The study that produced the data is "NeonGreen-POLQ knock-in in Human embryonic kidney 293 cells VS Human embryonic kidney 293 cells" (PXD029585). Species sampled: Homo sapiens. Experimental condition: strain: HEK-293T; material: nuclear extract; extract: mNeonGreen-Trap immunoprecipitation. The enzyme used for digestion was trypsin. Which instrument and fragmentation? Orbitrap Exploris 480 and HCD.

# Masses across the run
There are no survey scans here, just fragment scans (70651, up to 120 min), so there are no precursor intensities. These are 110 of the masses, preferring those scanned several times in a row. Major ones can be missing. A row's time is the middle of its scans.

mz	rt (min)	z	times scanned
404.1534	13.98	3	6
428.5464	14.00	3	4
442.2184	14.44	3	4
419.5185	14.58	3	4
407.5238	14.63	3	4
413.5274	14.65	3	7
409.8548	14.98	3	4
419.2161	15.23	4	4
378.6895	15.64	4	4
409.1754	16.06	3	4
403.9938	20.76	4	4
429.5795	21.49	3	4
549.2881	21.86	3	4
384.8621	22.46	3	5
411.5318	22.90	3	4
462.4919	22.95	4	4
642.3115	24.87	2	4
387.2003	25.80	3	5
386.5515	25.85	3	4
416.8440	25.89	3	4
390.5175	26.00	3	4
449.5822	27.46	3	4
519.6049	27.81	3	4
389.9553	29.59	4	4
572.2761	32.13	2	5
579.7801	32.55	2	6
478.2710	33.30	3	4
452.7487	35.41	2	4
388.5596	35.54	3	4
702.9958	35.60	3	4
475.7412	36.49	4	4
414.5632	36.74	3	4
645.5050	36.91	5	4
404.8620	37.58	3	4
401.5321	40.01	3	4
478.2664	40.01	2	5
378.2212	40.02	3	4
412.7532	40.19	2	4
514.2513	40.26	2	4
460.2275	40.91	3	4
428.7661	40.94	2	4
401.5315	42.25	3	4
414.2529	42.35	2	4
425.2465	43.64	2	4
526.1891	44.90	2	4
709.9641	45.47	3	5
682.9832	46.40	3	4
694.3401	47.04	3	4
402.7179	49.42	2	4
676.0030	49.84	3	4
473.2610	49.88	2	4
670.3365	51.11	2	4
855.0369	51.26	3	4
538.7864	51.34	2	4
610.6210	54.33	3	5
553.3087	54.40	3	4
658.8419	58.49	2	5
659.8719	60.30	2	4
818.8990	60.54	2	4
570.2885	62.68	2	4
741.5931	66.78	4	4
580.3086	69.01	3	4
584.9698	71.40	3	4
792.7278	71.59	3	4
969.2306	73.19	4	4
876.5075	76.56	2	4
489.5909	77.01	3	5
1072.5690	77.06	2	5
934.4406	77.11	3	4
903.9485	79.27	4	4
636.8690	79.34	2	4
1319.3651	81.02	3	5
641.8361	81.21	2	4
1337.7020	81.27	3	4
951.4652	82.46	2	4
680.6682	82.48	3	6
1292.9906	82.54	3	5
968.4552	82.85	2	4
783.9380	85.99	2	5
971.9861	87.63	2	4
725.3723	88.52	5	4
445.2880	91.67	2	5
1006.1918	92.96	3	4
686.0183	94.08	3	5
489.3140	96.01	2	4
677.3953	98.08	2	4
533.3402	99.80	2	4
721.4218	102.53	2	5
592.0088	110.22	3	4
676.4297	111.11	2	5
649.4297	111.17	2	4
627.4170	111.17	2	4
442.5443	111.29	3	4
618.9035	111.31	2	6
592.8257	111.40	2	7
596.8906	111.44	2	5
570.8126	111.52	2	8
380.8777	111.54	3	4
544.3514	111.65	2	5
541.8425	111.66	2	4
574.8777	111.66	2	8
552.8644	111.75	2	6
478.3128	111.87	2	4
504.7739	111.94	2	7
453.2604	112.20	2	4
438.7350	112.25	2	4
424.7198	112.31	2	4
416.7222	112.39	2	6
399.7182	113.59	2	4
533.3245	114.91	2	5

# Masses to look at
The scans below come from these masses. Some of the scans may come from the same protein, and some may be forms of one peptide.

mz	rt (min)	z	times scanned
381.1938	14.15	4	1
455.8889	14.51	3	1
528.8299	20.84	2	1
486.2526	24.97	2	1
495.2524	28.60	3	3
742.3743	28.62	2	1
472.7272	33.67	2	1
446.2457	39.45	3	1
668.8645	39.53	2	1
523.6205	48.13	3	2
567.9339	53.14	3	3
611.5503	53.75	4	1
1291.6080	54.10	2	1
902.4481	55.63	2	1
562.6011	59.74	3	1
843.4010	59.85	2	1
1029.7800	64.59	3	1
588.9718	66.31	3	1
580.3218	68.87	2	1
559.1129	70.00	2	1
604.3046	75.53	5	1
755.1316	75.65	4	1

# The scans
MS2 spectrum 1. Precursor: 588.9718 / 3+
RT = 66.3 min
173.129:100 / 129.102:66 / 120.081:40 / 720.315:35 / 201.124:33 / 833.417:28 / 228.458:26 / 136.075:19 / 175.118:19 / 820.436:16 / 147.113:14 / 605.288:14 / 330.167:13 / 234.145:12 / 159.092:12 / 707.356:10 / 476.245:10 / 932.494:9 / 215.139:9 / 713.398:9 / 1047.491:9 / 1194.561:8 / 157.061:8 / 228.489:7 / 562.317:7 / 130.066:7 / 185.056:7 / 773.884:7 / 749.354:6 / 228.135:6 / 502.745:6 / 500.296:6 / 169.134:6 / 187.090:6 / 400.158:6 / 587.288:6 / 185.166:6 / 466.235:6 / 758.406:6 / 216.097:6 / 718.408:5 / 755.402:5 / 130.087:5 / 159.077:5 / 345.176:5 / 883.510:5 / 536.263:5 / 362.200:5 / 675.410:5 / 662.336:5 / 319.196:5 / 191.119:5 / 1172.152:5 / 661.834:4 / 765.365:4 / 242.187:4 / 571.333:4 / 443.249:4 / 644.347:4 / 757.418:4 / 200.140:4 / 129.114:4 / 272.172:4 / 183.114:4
Peak assignments:
* 147.113 = y1
* 234.145 = y2
* 362.200 = y3
* 476.245 = y4
* 605.288 = y5
* 720.315 = y6
* 1047.491 = y9
* 1194.561 = y10
* 661.834 = y11++
* 201.124 = b2
* 330.167 = b3
* 443.249 = b4
* 718.408 = b6
* 932.494 = b8
* 129.102 = y1-H2O
* 130.087 = y1-NH3
* 345.176 = y3-NH3
* 587.288 = y5-H2O
* 773.884 = y13-H2O++
* 183.114 = b2-H2O
* 173.129 = a2
* 216.097 = internal-QS
* 242.187 = internal-LK
* 120.081 = imm(F)
* 662.336 = y11++ iso1
ID: SLELKFDVLDENQSK
ID confidence: high
Source protein: E3 ubiquitin-protein ligase TRAF7 (TRAF7, Q6Q0C0)

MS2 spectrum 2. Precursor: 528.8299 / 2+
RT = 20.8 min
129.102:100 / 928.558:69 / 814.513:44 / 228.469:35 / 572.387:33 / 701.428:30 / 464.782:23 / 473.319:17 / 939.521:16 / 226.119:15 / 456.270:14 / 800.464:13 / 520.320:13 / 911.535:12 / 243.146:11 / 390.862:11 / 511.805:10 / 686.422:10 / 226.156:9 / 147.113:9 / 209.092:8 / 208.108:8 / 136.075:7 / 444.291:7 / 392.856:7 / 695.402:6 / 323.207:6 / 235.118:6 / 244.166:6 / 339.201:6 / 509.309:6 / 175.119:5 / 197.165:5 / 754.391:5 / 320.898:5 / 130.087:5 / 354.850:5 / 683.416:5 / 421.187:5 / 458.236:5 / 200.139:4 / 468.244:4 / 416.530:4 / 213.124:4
Peak assignments:
* 147.113 = y1
* 473.319 = y4
* 572.387 = y5
* 701.428 = y6
* 814.513 = y7
* 928.558 = y8
* 464.782 = y8++
* 243.146 = b2
* 129.102 = y1-H2O
* 130.087 = y1-NH3
* 683.416 = y6-H2O
* 911.535 = y8-NH3
* 456.270 = y8-NH3++
* 226.119 = b2-NH3
* 339.201 = b3-NH3
* 468.244 = b4-NH3
* 520.320 = precursor-NH3++
ID: KNLEVGIRK
ID confidence: high
Source protein: Leydig cell tumor 10 kDa protein homolog (C19orf53, Q9UNZ5)

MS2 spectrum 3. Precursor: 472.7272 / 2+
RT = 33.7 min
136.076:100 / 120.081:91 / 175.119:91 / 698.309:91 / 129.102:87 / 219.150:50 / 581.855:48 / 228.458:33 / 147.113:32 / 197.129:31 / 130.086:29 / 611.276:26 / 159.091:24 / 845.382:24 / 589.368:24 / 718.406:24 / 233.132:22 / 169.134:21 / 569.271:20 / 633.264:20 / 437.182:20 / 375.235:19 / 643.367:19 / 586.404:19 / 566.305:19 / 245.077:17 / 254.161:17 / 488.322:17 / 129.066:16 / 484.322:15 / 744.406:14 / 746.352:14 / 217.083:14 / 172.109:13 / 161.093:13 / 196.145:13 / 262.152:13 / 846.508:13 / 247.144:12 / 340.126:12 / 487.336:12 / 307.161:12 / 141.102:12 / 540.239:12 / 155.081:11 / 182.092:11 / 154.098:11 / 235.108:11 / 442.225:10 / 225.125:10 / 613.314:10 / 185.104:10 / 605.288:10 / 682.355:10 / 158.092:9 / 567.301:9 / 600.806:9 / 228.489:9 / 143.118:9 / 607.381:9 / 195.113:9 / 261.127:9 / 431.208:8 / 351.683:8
Peak assignments:
* 175.119 = y1
* 540.239 = y4
* 611.276 = y5
* 698.309 = y6
* 845.382 = y7
* 247.144 = b2
* 158.092 = y1-NH3
* 219.150 = a2
* 120.081 = imm(F)
* 136.076 = imm(Y)
ID: VFSASYDR
ID confidence: fairly high
Source protein: E3 ubiquitin-protein ligase TRAF7 (TRAF7, Q6Q0C0)
Likely interfering peptide: QIDSQKETLLSR (3+), giving y2 262.152, y3 375.235, y4 488.322, y5 589.368, y6 718.406, y7 846.508

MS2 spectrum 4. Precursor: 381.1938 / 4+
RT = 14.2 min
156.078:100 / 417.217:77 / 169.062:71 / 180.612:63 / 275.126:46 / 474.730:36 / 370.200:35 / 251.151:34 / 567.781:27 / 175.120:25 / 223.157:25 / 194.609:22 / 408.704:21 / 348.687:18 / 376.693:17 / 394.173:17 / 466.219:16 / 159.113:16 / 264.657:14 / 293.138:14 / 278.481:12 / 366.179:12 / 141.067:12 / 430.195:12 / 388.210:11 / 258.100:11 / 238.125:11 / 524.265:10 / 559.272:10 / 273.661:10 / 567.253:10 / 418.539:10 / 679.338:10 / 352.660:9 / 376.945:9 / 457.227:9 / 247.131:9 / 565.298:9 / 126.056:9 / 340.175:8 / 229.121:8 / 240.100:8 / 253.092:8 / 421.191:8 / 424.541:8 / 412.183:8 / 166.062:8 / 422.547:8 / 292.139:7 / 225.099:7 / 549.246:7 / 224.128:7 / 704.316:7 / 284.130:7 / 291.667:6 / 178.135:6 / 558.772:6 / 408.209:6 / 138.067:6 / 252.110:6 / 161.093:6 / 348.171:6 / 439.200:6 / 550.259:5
Peak assignments:
* 175.120 = y1
* 291.667 = y4++
* 348.687 = y5++
* 417.217 = y6++
* 278.481 = y6+++
* 474.730 = y7++
* 524.265 = y8++
* 567.781 = y9++
* 424.541 = y10+++
* 251.151 = b2
* 388.210 = b3
* 194.609 = b3++
* 238.125 = b4++
* 565.298 = y4-NH3
* 679.338 = y5-NH3
* 340.175 = y5-NH3++
* 408.704 = y6-NH3++
* 466.219 = y7-NH3++
* 558.772 = y9-H2O++
* 559.272 = y9-NH3++
* 370.200 = b3-H2O
* 229.121 = b4-H2O++
* 223.157 = a2
* 376.693 = precursor-H2O++++
* 225.099 = internal-HS
* 252.110 = internal-HN
* 253.092 = internal-DH
* 408.209 = internal-HNR
* 376.945 = precursor-H2O++++ iso1
ID: HLHSVDHNHNRR
ID confidence: high
Source protein: A-kinase anchor protein 8 (AKAP8, O43823)

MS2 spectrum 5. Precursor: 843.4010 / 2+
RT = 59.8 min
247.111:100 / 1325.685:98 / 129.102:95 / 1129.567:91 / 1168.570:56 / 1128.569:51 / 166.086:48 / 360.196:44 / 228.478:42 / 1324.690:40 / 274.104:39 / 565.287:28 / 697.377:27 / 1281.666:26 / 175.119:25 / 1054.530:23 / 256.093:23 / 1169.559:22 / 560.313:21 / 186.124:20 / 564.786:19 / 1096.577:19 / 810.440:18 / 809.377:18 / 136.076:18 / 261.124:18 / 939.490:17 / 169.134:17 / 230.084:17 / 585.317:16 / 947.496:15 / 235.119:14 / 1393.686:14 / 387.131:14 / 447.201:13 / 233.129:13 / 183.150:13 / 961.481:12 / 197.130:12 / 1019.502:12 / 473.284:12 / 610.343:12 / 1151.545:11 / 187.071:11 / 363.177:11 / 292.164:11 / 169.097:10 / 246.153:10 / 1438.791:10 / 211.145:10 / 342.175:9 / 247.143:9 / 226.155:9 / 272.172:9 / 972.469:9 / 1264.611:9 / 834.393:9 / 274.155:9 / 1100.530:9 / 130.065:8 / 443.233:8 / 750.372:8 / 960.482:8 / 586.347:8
Peak assignments:
* 175.119 = y1
* 246.153 = y2
* 360.196 = y3
* 473.284 = y4
* 610.343 = y5
* 697.377 = y6
* 939.490 = y8
* 1054.530 = y9
* 1168.570 = y10
* 1281.666 = y11
* 750.372 = y13++
* 187.071 = b2
* 274.104 = b3
* 1151.545 = y10-NH3
* 256.093 = b3-H2O
* 387.131 = b4-H2O
* 834.393 = precursor-H2O++
ID: DASMLNDELSHINAR
ID confidence: high
Source protein: E3 ubiquitin-protein ligase TRAF7 (TRAF7, Q6Q0C0)
Likely interfering peptide: VM(+15.99)IPVPAGVEDGQTVR (2+), giving b2 247.111, y5 560.313, y9 960.482, y11 1128.569, y13 1324.690

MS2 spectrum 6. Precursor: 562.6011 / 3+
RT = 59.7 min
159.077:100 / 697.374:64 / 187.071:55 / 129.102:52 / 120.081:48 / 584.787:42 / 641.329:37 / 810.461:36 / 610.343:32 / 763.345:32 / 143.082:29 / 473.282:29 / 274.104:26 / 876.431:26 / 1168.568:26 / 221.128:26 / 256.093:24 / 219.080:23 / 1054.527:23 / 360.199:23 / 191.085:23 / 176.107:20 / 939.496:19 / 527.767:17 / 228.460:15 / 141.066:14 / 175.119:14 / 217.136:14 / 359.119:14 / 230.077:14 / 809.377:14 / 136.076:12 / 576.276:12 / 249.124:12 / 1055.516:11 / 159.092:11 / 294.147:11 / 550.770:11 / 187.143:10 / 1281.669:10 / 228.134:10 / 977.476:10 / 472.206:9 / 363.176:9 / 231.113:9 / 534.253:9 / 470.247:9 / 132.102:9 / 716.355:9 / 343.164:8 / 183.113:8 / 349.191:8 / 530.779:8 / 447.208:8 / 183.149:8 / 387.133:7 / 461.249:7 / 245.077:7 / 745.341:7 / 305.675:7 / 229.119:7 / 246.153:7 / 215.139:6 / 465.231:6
Same neutral mass as scan 5, at another charge and at about the same time. Recurring here: scan 5's y2, y3, y4, y5, y6, y8, y9 and y10.
Peak assignments:
* 175.119 = y1
* 246.153 = y2
* 360.199 = y3
* 473.282 = y4
* 610.343 = y5
* 305.675 = y5++
* 697.374 = y6
* 349.191 = y6++
* 810.461 = y7
* 939.496 = y8
* 1054.527 = y9
* 527.767 = y9++
* 1168.568 = y10
* 584.787 = y10++
* 641.329 = y11++
* 187.071 = b2
* 274.104 = b3
* 461.249 = y8-H2O++
* 576.276 = y10-NH3++
* 256.093 = b3-H2O
* 387.133 = b4-H2O
* 159.077 = a2
* 191.085 = internal-SM-CO
* 219.080 = internal-SM
* 228.134 = internal-LN
* 230.077 = internal-ND
* 245.077 = internal-DE
* 359.119 = internal-NDE
* 472.206 = internal-LNDE
ID: DASMLNDELSHINAR
ID confidence: high
Source protein: E3 ubiquitin-protein ligase TRAF7 (TRAF7, Q6Q0C0)

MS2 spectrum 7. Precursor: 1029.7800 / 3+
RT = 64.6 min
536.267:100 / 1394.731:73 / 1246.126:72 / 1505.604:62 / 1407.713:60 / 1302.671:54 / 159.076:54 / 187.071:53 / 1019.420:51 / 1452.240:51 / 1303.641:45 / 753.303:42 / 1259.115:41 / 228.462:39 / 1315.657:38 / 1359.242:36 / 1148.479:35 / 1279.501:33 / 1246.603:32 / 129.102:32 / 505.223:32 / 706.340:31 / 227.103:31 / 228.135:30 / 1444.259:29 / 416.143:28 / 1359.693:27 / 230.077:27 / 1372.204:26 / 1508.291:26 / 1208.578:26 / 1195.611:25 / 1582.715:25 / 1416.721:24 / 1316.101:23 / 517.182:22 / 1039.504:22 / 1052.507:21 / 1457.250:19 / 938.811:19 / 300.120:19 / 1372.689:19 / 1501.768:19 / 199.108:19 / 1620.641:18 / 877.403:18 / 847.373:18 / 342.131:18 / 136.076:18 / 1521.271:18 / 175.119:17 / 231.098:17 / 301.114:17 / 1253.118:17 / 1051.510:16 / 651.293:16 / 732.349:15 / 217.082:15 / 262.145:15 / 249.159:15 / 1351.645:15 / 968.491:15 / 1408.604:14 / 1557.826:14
Peak assignments:
* 505.223 = y5
* 732.349 = y7
* 847.373 = y8
* 1019.420 = y10
* 1148.479 = y11
* 1279.501 = y12
* 1505.604 = y14
* 753.303 = y14++
* 1620.641 = y15
* 706.340 = b6
* 1051.510 = b9
* 1582.715 = b14
* 129.102 = y1-H2O
* 249.159 = a2
* 228.135 = internal-LGG
* 342.131 = internal-EDP
* 136.076 = imm(Y)
* 1052.507 = b9 iso1
ID: YLKGEDPFTSETVDPEMEGDDNLGGEDK
ID confidence: fairly high
Source protein: A-kinase anchor protein 8 (AKAP8, O43823)

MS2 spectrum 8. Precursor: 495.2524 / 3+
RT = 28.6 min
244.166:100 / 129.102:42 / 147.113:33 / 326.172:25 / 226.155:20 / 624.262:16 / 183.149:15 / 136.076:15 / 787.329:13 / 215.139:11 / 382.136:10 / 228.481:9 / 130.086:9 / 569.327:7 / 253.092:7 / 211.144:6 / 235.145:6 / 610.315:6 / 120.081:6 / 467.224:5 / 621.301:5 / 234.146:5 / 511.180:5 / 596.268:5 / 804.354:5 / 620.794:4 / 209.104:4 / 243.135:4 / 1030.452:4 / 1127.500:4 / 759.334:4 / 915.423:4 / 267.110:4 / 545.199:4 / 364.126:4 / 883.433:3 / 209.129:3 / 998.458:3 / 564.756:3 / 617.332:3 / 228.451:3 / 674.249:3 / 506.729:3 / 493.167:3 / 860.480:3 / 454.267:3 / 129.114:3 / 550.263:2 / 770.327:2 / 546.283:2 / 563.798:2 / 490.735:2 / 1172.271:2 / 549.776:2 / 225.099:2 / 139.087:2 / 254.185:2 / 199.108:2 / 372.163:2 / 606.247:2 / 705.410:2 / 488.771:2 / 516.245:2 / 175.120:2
Peak assignments:
* 147.113 = y1
* 244.166 = y2
* 569.327 = y5
* 860.480 = y7
* 563.798 = y9++
* 621.301 = y10++
* 243.135 = b2
* 624.262 = b5
* 787.329 = b6
* 915.423 = b7
* 620.794 = b10++
* 129.102 = y1-H2O
* 130.086 = y1-NH3
* 226.155 = y2-H2O
* 454.267 = y4-H2O
* 606.247 = b5-H2O
* 215.139 = a2
* 596.268 = a5
* 759.334 = a6
* 183.149 = internal-PL-CO
* 211.144 = internal-PL
* 225.099 = internal-DH-CO
* 253.092 = internal-DH
* 267.110 = internal-HE
* 326.172 = internal-PLD
* 364.126 = internal-EDH-H2O
* 382.136 = internal-EDH
* 511.180 = internal-EDHE
* 545.199 = internal-DHEY
* 136.076 = imm(Y)
ID: LEDHEYKPLDPK
ID confidence: high
Source protein: Calcium homeostasis endoplasmic reticulum protein (CHERP, Q8IWX8)

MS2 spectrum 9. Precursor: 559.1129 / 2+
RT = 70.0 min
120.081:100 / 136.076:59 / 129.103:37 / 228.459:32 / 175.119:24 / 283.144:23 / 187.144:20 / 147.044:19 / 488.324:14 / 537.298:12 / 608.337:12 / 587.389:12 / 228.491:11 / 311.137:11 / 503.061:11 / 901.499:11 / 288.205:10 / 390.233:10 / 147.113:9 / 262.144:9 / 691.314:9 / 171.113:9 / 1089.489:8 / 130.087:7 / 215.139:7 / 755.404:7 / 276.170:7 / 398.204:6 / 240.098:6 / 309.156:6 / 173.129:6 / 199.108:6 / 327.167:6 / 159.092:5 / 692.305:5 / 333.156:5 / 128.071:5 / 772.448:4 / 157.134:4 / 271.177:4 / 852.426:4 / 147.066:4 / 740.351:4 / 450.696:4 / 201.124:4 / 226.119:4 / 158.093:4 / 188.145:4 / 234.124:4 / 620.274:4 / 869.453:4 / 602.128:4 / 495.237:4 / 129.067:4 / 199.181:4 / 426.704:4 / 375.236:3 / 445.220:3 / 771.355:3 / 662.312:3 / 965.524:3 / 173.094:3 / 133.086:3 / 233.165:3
Peak assignments: nothing assigned
ID: unassigned

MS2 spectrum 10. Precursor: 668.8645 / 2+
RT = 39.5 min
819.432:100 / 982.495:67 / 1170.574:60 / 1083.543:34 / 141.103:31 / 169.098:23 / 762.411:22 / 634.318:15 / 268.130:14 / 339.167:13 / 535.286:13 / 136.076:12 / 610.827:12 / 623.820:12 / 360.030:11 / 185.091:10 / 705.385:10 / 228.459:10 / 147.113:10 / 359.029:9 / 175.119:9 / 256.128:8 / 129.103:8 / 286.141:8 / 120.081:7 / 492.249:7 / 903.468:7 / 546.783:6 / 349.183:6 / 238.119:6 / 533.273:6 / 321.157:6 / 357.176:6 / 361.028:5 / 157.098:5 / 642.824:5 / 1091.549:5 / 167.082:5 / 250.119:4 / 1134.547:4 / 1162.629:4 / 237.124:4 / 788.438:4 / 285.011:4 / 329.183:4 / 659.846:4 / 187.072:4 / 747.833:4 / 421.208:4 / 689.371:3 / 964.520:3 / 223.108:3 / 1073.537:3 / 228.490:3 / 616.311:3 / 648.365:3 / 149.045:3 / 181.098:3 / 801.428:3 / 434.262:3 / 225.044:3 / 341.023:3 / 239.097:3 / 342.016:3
Peak assignments:
* 147.113 = y1
* 434.262 = y4
* 689.371 = b7
* 788.438 = b8
* 903.468 = b9
* 1091.549 = b11
* 129.103 = y1-H2O
* 1073.537 = b11-H2O
* 120.081 = imm(F)
ID: GRLFSGAVDSTVK
ID confidence: fairly high
Source protein: E3 ubiquitin-protein ligase TRAF7 (TRAF7, Q6Q0C0)
Likely interfering peptide: APSTYGGGLSVSSR (2+), giving b2 169.098, y1 175.119, b3 256.128, y3 349.183, b4 357.176, y5 535.286, y6 648.365, y7 705.385, y8 762.411, y9 819.432, y10 982.495, y11 1083.543, y12 1170.574

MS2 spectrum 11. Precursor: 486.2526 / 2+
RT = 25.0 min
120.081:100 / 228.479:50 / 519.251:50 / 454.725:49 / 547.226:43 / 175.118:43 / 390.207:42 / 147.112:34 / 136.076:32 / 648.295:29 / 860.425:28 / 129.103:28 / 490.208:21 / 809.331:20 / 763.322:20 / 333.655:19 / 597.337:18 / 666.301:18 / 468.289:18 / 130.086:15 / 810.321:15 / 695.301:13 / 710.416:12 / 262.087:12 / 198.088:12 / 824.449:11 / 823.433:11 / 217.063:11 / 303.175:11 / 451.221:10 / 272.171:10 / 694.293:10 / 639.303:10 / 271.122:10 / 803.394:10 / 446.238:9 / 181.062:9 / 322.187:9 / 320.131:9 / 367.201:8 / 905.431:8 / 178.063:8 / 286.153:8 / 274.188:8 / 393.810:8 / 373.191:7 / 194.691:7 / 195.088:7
Peak assignments:
* 147.112 = y1
* 468.289 = y4
* 597.337 = y5
* 710.416 = y6
* 824.449 = y7
* 262.087 = b2
* 129.103 = y1-H2O
* 130.086 = y1-NH3
* 198.088 = b2-CH4SO
* 694.293 = b6-H2O
ID: M(+15.99)NLEAHLK
ID confidence: fairly high
Source protein: E3 ubiquitin-protein ligase TRAF7 (TRAF7, Q6Q0C0)
Likely interfering peptide: MRSDGFDEESQR (3+), giving y1 175.118, y2 303.175, y3 390.207, b4 490.208, y4 519.251, b5 547.226, y5 648.295, y6 763.322

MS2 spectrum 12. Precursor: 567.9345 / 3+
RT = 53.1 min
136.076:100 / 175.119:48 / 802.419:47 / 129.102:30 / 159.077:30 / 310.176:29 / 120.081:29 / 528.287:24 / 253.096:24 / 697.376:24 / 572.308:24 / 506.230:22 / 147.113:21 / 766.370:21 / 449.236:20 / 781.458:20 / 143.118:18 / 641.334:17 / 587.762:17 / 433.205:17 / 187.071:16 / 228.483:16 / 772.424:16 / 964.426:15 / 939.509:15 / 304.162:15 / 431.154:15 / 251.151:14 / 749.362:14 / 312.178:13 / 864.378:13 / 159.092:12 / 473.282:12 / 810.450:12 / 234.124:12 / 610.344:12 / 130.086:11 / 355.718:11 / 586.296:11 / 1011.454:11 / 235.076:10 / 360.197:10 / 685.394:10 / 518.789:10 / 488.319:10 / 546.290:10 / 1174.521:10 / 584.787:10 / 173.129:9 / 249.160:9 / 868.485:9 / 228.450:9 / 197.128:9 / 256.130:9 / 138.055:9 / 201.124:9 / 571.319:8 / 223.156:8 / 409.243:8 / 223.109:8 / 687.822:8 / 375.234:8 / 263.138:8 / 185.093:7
Relative to scan 5, this peptide measures about 15.99 Da heavier. Shared peaks include scan 5's b2, y1, y3, y4, y5, y6 and y8.
Peak assignments:
* 175.119 = y1
* 360.197 = y3
* 473.282 = y4
* 610.344 = y5
* 697.376 = y6
* 810.450 = y7
* 939.509 = y8
* 584.787 = y10++
* 641.334 = y11++
* 187.071 = b2
* 749.362 = y13-H2O++
* 159.077 = a2
ID: DASM(+15.99)LNDELSHINAR
ID confidence: high
Source protein: E3 ubiquitin-protein ligase TRAF7 (TRAF7, Q6Q0C0)

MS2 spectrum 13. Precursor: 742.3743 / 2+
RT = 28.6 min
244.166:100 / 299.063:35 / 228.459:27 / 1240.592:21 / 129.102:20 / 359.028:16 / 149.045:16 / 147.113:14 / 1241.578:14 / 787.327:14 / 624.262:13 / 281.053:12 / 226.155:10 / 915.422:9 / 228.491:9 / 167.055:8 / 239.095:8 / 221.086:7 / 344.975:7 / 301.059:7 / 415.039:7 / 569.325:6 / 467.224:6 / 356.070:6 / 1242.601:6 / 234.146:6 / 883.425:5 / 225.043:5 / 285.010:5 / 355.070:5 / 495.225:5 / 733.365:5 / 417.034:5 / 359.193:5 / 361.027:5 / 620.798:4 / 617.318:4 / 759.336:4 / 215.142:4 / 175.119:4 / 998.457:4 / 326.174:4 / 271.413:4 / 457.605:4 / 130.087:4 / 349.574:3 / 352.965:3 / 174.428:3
Same neutral mass as scan 8, in a different charge state and at about the same time. The peaks in common include scan 8's b5, b6, b7, b10++, y1, y2 and y5.
Peak assignments:
* 147.113 = y1
* 244.166 = y2
* 359.193 = y3
* 569.325 = y5
* 495.225 = b4
* 624.262 = b5
* 787.327 = b6
* 915.422 = b7
* 1240.592 = b10
* 620.798 = b10++
* 129.102 = y1-H2O
* 130.087 = y1-NH3
* 226.155 = y2-H2O
* 215.142 = a2
* 467.224 = a4
* 759.336 = a6
* 733.365 = precursor-H2O++
* 326.174 = internal-PLD
ID: LEDHEYKPLDPK
ID confidence: high
Source protein: Calcium homeostasis endoplasmic reticulum protein (CHERP, Q8IWX8)

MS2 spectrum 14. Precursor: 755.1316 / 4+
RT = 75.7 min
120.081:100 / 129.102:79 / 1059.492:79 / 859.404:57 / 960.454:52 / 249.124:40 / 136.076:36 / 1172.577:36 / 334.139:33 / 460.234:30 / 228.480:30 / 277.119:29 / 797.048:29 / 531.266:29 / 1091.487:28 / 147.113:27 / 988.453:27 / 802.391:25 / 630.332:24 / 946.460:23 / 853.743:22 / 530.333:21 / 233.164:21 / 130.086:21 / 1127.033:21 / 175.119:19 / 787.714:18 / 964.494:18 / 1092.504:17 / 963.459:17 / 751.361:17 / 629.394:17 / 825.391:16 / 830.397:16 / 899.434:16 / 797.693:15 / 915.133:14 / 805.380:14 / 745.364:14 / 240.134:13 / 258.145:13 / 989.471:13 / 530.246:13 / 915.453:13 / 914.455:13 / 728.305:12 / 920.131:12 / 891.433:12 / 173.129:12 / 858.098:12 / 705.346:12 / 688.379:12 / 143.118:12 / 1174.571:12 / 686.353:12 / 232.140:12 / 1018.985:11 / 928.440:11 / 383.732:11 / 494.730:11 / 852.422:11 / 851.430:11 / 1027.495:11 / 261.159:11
Peak assignments:
* 147.113 = y1
* 530.333 = y5
* 629.394 = y6
* 383.732 = y7++
* 899.434 = y15++
* 963.459 = y16++
* 1027.495 = y17++
* 914.455 = y23+++
* 277.119 = b2
* 334.139 = b3
* 851.430 = b7
* 751.361 = b18+++
* 797.048 = b19+++
* 853.743 = b21+++
* 891.433 = b22+++
* 129.102 = y1-H2O
* 130.086 = y1-NH3
* 258.145 = y2-NH3
* 1018.985 = y17-NH3++
* 686.353 = b6-H2O
* 249.124 = a2
* 120.081 = imm(F)
ID: FEGLKEFLQQTDDRFHEMHVALAQK
ID confidence: high
Source protein: E3 ubiquitin-protein ligase TRAF7 (TRAF7, Q6Q0C0)

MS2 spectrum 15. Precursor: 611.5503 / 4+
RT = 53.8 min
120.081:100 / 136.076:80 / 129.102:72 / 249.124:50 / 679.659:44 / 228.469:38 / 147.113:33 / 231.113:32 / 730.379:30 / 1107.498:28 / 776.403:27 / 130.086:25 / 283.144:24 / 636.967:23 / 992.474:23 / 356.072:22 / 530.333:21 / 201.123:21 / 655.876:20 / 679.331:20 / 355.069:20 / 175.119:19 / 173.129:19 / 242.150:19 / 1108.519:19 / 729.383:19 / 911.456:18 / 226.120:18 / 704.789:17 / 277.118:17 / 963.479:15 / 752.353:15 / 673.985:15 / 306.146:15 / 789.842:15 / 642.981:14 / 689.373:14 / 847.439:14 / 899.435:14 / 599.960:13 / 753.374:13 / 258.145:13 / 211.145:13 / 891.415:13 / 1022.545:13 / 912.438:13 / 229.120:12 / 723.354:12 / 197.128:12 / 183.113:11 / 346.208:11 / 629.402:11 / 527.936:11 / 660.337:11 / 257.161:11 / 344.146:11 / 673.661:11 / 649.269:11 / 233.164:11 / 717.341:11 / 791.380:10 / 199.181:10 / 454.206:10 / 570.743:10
Compared with scan 14, the neutral mass is about 574.33 Da lighter. The peaks in common include scan 14's y1, y5, y6, y15++ and y16++.
Peak assignments:
* 147.113 = y1
* 346.208 = y3
* 530.333 = y5
* 629.402 = y6
* 527.936 = y13+++
* 899.435 = y15++
* 599.960 = y15+++
* 963.479 = y16++
* 277.118 = b2
* 129.102 = y1-H2O
* 130.086 = y1-NH3
* 257.161 = y2-H2O
* 258.145 = y2-NH3
* 249.124 = a2
* 120.081 = imm(F)
ID: EFLQQTDDRFHEMHVALAQK
ID confidence: fairly high
Source protein: E3 ubiquitin-protein ligase TRAF7 (TRAF7, Q6Q0C0)

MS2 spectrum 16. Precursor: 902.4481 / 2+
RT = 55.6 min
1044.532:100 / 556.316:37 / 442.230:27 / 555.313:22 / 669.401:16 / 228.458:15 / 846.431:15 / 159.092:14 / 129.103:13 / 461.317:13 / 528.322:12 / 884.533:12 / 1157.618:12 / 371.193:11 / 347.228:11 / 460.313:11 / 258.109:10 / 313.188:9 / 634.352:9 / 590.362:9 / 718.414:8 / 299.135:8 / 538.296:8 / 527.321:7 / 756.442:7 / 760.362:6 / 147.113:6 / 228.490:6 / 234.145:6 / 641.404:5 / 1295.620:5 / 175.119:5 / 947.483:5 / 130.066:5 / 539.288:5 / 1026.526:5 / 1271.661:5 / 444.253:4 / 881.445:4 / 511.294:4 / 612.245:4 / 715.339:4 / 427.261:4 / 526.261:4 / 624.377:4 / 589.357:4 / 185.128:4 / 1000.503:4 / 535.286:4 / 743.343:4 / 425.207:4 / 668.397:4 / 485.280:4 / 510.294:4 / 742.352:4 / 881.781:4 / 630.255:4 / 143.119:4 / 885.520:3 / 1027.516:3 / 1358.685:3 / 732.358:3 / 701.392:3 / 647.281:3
Peak assignments:
* 175.119 = y1
* 535.286 = y5
* 634.352 = y6
* 846.431 = y8
* 947.483 = y9
* 1044.532 = y10
* 1157.618 = y11
* 1271.661 = y12
* 1358.685 = y13
* 647.281 = b7
* 760.362 = b8
* 732.358 = y7-NH3
* 1026.526 = y10-H2O
* 1027.516 = y10-NH3
* 630.255 = b7-NH3
* 742.352 = b8-H2O
* 743.343 = b8-NH3
* 299.135 = internal-PSN
ID: FSGGPSNLPTPDVTTGTR
ID confidence: high
Source protein: E3 ubiquitin-protein ligase TRAF7 (TRAF7, Q6Q0C0)

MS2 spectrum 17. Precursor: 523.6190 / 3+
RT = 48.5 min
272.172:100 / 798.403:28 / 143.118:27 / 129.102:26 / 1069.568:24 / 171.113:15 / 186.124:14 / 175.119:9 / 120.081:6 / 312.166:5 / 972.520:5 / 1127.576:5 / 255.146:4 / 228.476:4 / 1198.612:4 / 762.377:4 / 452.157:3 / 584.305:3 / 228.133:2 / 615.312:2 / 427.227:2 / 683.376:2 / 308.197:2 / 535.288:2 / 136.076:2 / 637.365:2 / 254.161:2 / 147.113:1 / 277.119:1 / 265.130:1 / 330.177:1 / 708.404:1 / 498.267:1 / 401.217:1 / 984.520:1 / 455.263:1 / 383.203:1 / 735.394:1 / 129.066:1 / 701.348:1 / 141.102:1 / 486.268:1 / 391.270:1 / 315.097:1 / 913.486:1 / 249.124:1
Peak assignments:
* 175.119 = y1
* 272.172 = y2
* 486.268 = y4
* 615.312 = y5
* 762.377 = y6
* 972.520 = y8
* 1069.568 = y9
* 535.288 = y9++
* 735.394 = y14++
* 171.113 = b2
* 228.133 = b3
* 254.161 = y2-H2O
* 255.146 = y2-NH3
* 143.118 = a2
* 129.066 = internal-AG
* 186.124 = internal-GK
* 249.124 = internal-FE-CO
* 277.119 = internal-FE
* 308.197 = internal-PPI
* 330.177 = internal-GSGK
* 455.263 = internal-PPIF
* 584.305 = internal-PPIFE
* 683.376 = internal-PPIFEV
* 701.348 = internal-PIFEVD
* 120.081 = imm(F)
ID: VAGSGKPPIFEVDPR
ID confidence: high
Source protein: E3 ubiquitin-protein ligase TRAF7 (TRAF7, Q6Q0C0)

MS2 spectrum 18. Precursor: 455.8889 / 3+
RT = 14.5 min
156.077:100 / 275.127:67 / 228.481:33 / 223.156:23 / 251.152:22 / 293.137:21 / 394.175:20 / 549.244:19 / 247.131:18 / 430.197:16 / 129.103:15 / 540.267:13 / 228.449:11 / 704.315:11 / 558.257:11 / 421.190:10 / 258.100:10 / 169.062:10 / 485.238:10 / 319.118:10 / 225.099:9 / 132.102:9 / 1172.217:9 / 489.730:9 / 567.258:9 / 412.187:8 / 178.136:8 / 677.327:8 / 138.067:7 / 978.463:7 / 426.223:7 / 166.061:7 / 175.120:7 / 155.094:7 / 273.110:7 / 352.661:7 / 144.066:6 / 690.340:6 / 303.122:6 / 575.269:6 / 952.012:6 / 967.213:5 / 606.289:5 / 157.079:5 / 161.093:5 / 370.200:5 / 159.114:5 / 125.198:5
Against scan 4, this peptide measures about 156.10 Da lighter. Shared peaks include scan 4's b2 and y1. Moved by the same mass, divided by the ion's charge: that scan's y9++ to 489.730 (y8++ here).
Peak assignments:
* 175.120 = y1
* 426.223 = y3
* 540.267 = y4
* 677.327 = y5
* 978.463 = y8
* 489.730 = y8++
* 558.257 = y9++
* 251.152 = b2
* 606.289 = y10-NH3++
* 370.200 = b3-H2O
* 223.156 = a2
ID: HLHSVDHNHNR
ID confidence: high
Source protein: A-kinase anchor protein 8 (AKAP8, O43823)

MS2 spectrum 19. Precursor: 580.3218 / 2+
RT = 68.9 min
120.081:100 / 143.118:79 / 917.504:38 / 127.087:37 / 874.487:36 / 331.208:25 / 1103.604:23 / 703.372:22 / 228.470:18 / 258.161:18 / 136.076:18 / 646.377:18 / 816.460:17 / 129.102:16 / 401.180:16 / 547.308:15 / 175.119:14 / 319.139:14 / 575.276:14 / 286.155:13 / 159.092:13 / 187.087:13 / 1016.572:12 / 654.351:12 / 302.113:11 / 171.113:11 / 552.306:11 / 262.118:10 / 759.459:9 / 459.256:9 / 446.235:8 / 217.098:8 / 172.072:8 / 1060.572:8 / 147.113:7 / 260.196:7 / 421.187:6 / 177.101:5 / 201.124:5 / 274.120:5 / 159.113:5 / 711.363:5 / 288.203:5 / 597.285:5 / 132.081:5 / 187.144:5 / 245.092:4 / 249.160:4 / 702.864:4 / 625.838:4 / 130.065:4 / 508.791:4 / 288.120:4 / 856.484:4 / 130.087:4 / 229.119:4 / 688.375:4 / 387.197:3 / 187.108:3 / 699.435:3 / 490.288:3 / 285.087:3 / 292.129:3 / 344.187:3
Peak assignments:
* 147.113 = y1
* 260.196 = y2
* 490.288 = y4
* 547.308 = y5
* 646.377 = y6
* 759.459 = y7
* 874.487 = y8
* 1060.572 = y9
* 286.155 = b2
* 401.180 = b3
* 129.102 = y1-H2O
* 130.087 = y1-NH3
* 856.484 = y8-H2O
* 258.161 = a2
* 288.120 = internal-GTE
* 159.092 = imm(W)
ID: VWDIVGTELK
ID confidence: high
Source protein: E3 ubiquitin-protein ligase TRAF7 (TRAF7, Q6Q0C0)
Likely interfering peptide: GIFNGFSVTLKEDGVR (3+), giving b2 171.113, y1 175.119, y3 331.208, y4 446.235, y5 575.276, y6 703.372, y7 816.460, y8 917.504, y9 1016.572, y10 1103.604

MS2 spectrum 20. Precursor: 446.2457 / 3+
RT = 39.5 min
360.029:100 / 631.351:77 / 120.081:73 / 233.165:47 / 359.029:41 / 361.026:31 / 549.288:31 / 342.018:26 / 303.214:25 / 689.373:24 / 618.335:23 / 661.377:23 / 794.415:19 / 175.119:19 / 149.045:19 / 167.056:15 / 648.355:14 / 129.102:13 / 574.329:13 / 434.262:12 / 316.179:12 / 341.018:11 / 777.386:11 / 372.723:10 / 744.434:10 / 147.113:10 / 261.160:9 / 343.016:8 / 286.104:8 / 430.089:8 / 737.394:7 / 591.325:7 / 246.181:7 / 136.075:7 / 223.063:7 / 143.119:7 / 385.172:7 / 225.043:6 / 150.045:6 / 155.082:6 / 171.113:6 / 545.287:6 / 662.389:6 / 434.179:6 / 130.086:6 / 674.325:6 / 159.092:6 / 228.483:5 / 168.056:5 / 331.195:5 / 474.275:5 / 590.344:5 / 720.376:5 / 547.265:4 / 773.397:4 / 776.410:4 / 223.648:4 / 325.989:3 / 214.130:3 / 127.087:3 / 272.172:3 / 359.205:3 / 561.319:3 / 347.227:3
Same neutral mass as scan 10, in a different charge state and at about the same time. Shared peaks include scan 10's b7, y1 and y4.
Peak assignments:
* 147.113 = y1
* 246.181 = y2
* 347.227 = y3
* 434.262 = y4
* 549.288 = y5
* 648.355 = y6
* 776.410 = y8
* 214.130 = b2
* 474.275 = b4
* 561.319 = b5
* 618.335 = b6
* 689.373 = b7
* 129.102 = y1-H2O
* 130.086 = y1-NH3
* 631.351 = y12-H2O++
* 590.344 = a6
* 661.377 = a7
* 120.081 = imm(F)
ID: GRLFSGAVDSTVK
ID confidence: high
Source protein: E3 ubiquitin-protein ligase TRAF7 (TRAF7, Q6Q0C0)

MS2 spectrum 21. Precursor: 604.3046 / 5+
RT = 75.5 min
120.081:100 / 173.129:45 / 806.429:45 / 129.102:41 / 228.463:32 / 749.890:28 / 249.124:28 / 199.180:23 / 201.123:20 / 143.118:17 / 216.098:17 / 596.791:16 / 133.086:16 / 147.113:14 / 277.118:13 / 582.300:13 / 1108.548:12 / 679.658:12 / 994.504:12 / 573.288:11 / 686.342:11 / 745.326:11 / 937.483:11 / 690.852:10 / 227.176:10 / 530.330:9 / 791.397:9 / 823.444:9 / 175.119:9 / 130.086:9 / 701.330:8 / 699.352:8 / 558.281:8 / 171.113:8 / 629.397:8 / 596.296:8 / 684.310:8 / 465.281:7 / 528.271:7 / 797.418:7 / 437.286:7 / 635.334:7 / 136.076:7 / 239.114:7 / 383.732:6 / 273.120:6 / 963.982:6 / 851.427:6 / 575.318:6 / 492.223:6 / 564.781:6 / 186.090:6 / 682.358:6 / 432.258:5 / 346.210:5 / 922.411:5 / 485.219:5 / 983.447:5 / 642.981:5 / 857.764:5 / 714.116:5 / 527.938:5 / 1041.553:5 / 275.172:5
The same neutral mass as scan 14, in a different charge state and at about the same time. Shared peaks include that scan's b2, b7, y1, y5, y6 and y7++.
Peak assignments:
* 147.113 = y1
* 275.172 = y2
* 346.210 = y3
* 530.330 = y5
* 629.397 = y6
* 383.732 = y7++
* 582.300 = y10++
* 791.397 = y13++
* 527.938 = y13+++
* 857.764 = y21+++
* 277.118 = b2
* 575.318 = b5
* 851.427 = b7
* 129.102 = y1-H2O
* 130.086 = y1-NH3
* 249.124 = a2
* 120.081 = imm(F)
* 528.271 = y13+++ iso1
ID: FEGLKEFLQQTDDRFHEMHVALAQK
ID confidence: high
Source protein: E3 ubiquitin-protein ligase TRAF7 (TRAF7, Q6Q0C0)

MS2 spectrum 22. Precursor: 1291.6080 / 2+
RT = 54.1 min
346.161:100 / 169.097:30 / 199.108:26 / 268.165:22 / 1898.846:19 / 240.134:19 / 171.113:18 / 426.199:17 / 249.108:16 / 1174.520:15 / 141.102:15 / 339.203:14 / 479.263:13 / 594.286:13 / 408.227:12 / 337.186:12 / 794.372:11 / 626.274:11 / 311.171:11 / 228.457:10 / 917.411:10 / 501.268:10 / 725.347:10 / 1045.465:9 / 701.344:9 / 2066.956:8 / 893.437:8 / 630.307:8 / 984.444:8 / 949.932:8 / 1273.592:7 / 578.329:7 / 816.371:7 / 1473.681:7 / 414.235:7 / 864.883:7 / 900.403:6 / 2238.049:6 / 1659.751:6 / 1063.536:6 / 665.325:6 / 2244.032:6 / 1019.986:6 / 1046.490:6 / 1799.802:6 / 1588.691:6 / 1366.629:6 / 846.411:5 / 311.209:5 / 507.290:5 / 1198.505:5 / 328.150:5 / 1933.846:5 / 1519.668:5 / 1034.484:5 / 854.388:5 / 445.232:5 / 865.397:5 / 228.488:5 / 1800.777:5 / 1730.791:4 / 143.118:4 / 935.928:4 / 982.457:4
Peak assignments:
* 249.108 = y2
* 346.161 = y3
* 445.232 = y4
* 846.411 = y8
* 1046.490 = y10
* 1519.668 = y14
* 1933.846 = y18
* 2244.032 = y22
* 171.113 = b2
* 268.165 = b3
* 339.203 = b4
* 507.290 = b6
* 578.329 = b7
* 1063.536 = b12
* 2066.956 = b21
* 328.150 = y3-H2O
* 1730.791 = y16-NH3
* 865.397 = y16-H2O++
* 143.118 = a2
* 311.209 = a4
* 240.134 = internal-APA
* 311.171 = internal-APAA
* 337.186 = internal-APAP
* 408.227 = internal-PAPAA
* 414.235 = internal-KDAV
* 426.199 = internal-PAAAD
* 479.263 = internal-PAPAAA
ID: VAPAPAAADAEVEQTDAESKDAVPTE
ID confidence: high
Source protein: A-kinase anchor protein 8 (AKAP8, O43823)

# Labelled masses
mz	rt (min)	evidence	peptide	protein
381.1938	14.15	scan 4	HLHSVDHNHNRR	AKAP8
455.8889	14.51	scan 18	HLHSVDHNHNR	AKAP8
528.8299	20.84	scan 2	KNLEVGIRK	C19orf53
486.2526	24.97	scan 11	M(+15.99)NLEAHLK	TRAF7
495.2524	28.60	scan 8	LEDHEYKPLDPK	CHERP
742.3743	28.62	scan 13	LEDHEYKPLDPK	CHERP
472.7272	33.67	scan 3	VFSASYDR	TRAF7
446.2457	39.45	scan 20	GRLFSGAVDSTVK	TRAF7
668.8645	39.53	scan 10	GRLFSGAVDSTVK	TRAF7
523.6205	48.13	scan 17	VAGSGKPPIFEVDPR	TRAF7
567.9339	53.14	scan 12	DASM(+15.99)LNDELSHINAR	TRAF7
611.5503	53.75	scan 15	EFLQQTDDRFHEMHVALAQK	TRAF7
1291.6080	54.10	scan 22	VAPAPAAADAEVEQTDAESKDAVPTE	AKAP8
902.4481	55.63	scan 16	FSGGPSNLPTPDVTTGTR	TRAF7
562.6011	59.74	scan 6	DASMLNDELSHINAR	TRAF7
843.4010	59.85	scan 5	DASMLNDELSHINAR	TRAF7
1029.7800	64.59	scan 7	YLKGEDPFTSETVDPEMEGDDNLGGEDK	AKAP8
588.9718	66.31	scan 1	SLELKFDVLDENQSK	TRAF7
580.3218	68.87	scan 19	VWDIVGTELK	TRAF7
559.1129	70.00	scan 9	no label	-
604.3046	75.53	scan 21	FEGLKEFLQQTDDRFHEMHVALAQK	TRAF7
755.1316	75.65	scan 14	FEGLKEFLQQTDDRFHEMHVALAQK	TRAF7

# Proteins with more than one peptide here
- Scans 1, 3, 5, 6, 10, 11, 12, 14, 15, 16, 17, 19, 20 and 21: 10 peptides of E3 ubiquitin-protein ligase TRAF7 (TRAF7, Q6Q0C0). These scans cover residues 12-29, 194-208, 245-252, 284-308, 332-346, 357-371, 502-511, 616-623 and 654-666 of its 670 residues.
- Scans 4, 7, 18 and 22: 4 peptides of A-kinase anchor protein 8 (AKAP8, O43823). These scans cover residues 498-509, 539-566 and 667-692 of its 692 residues.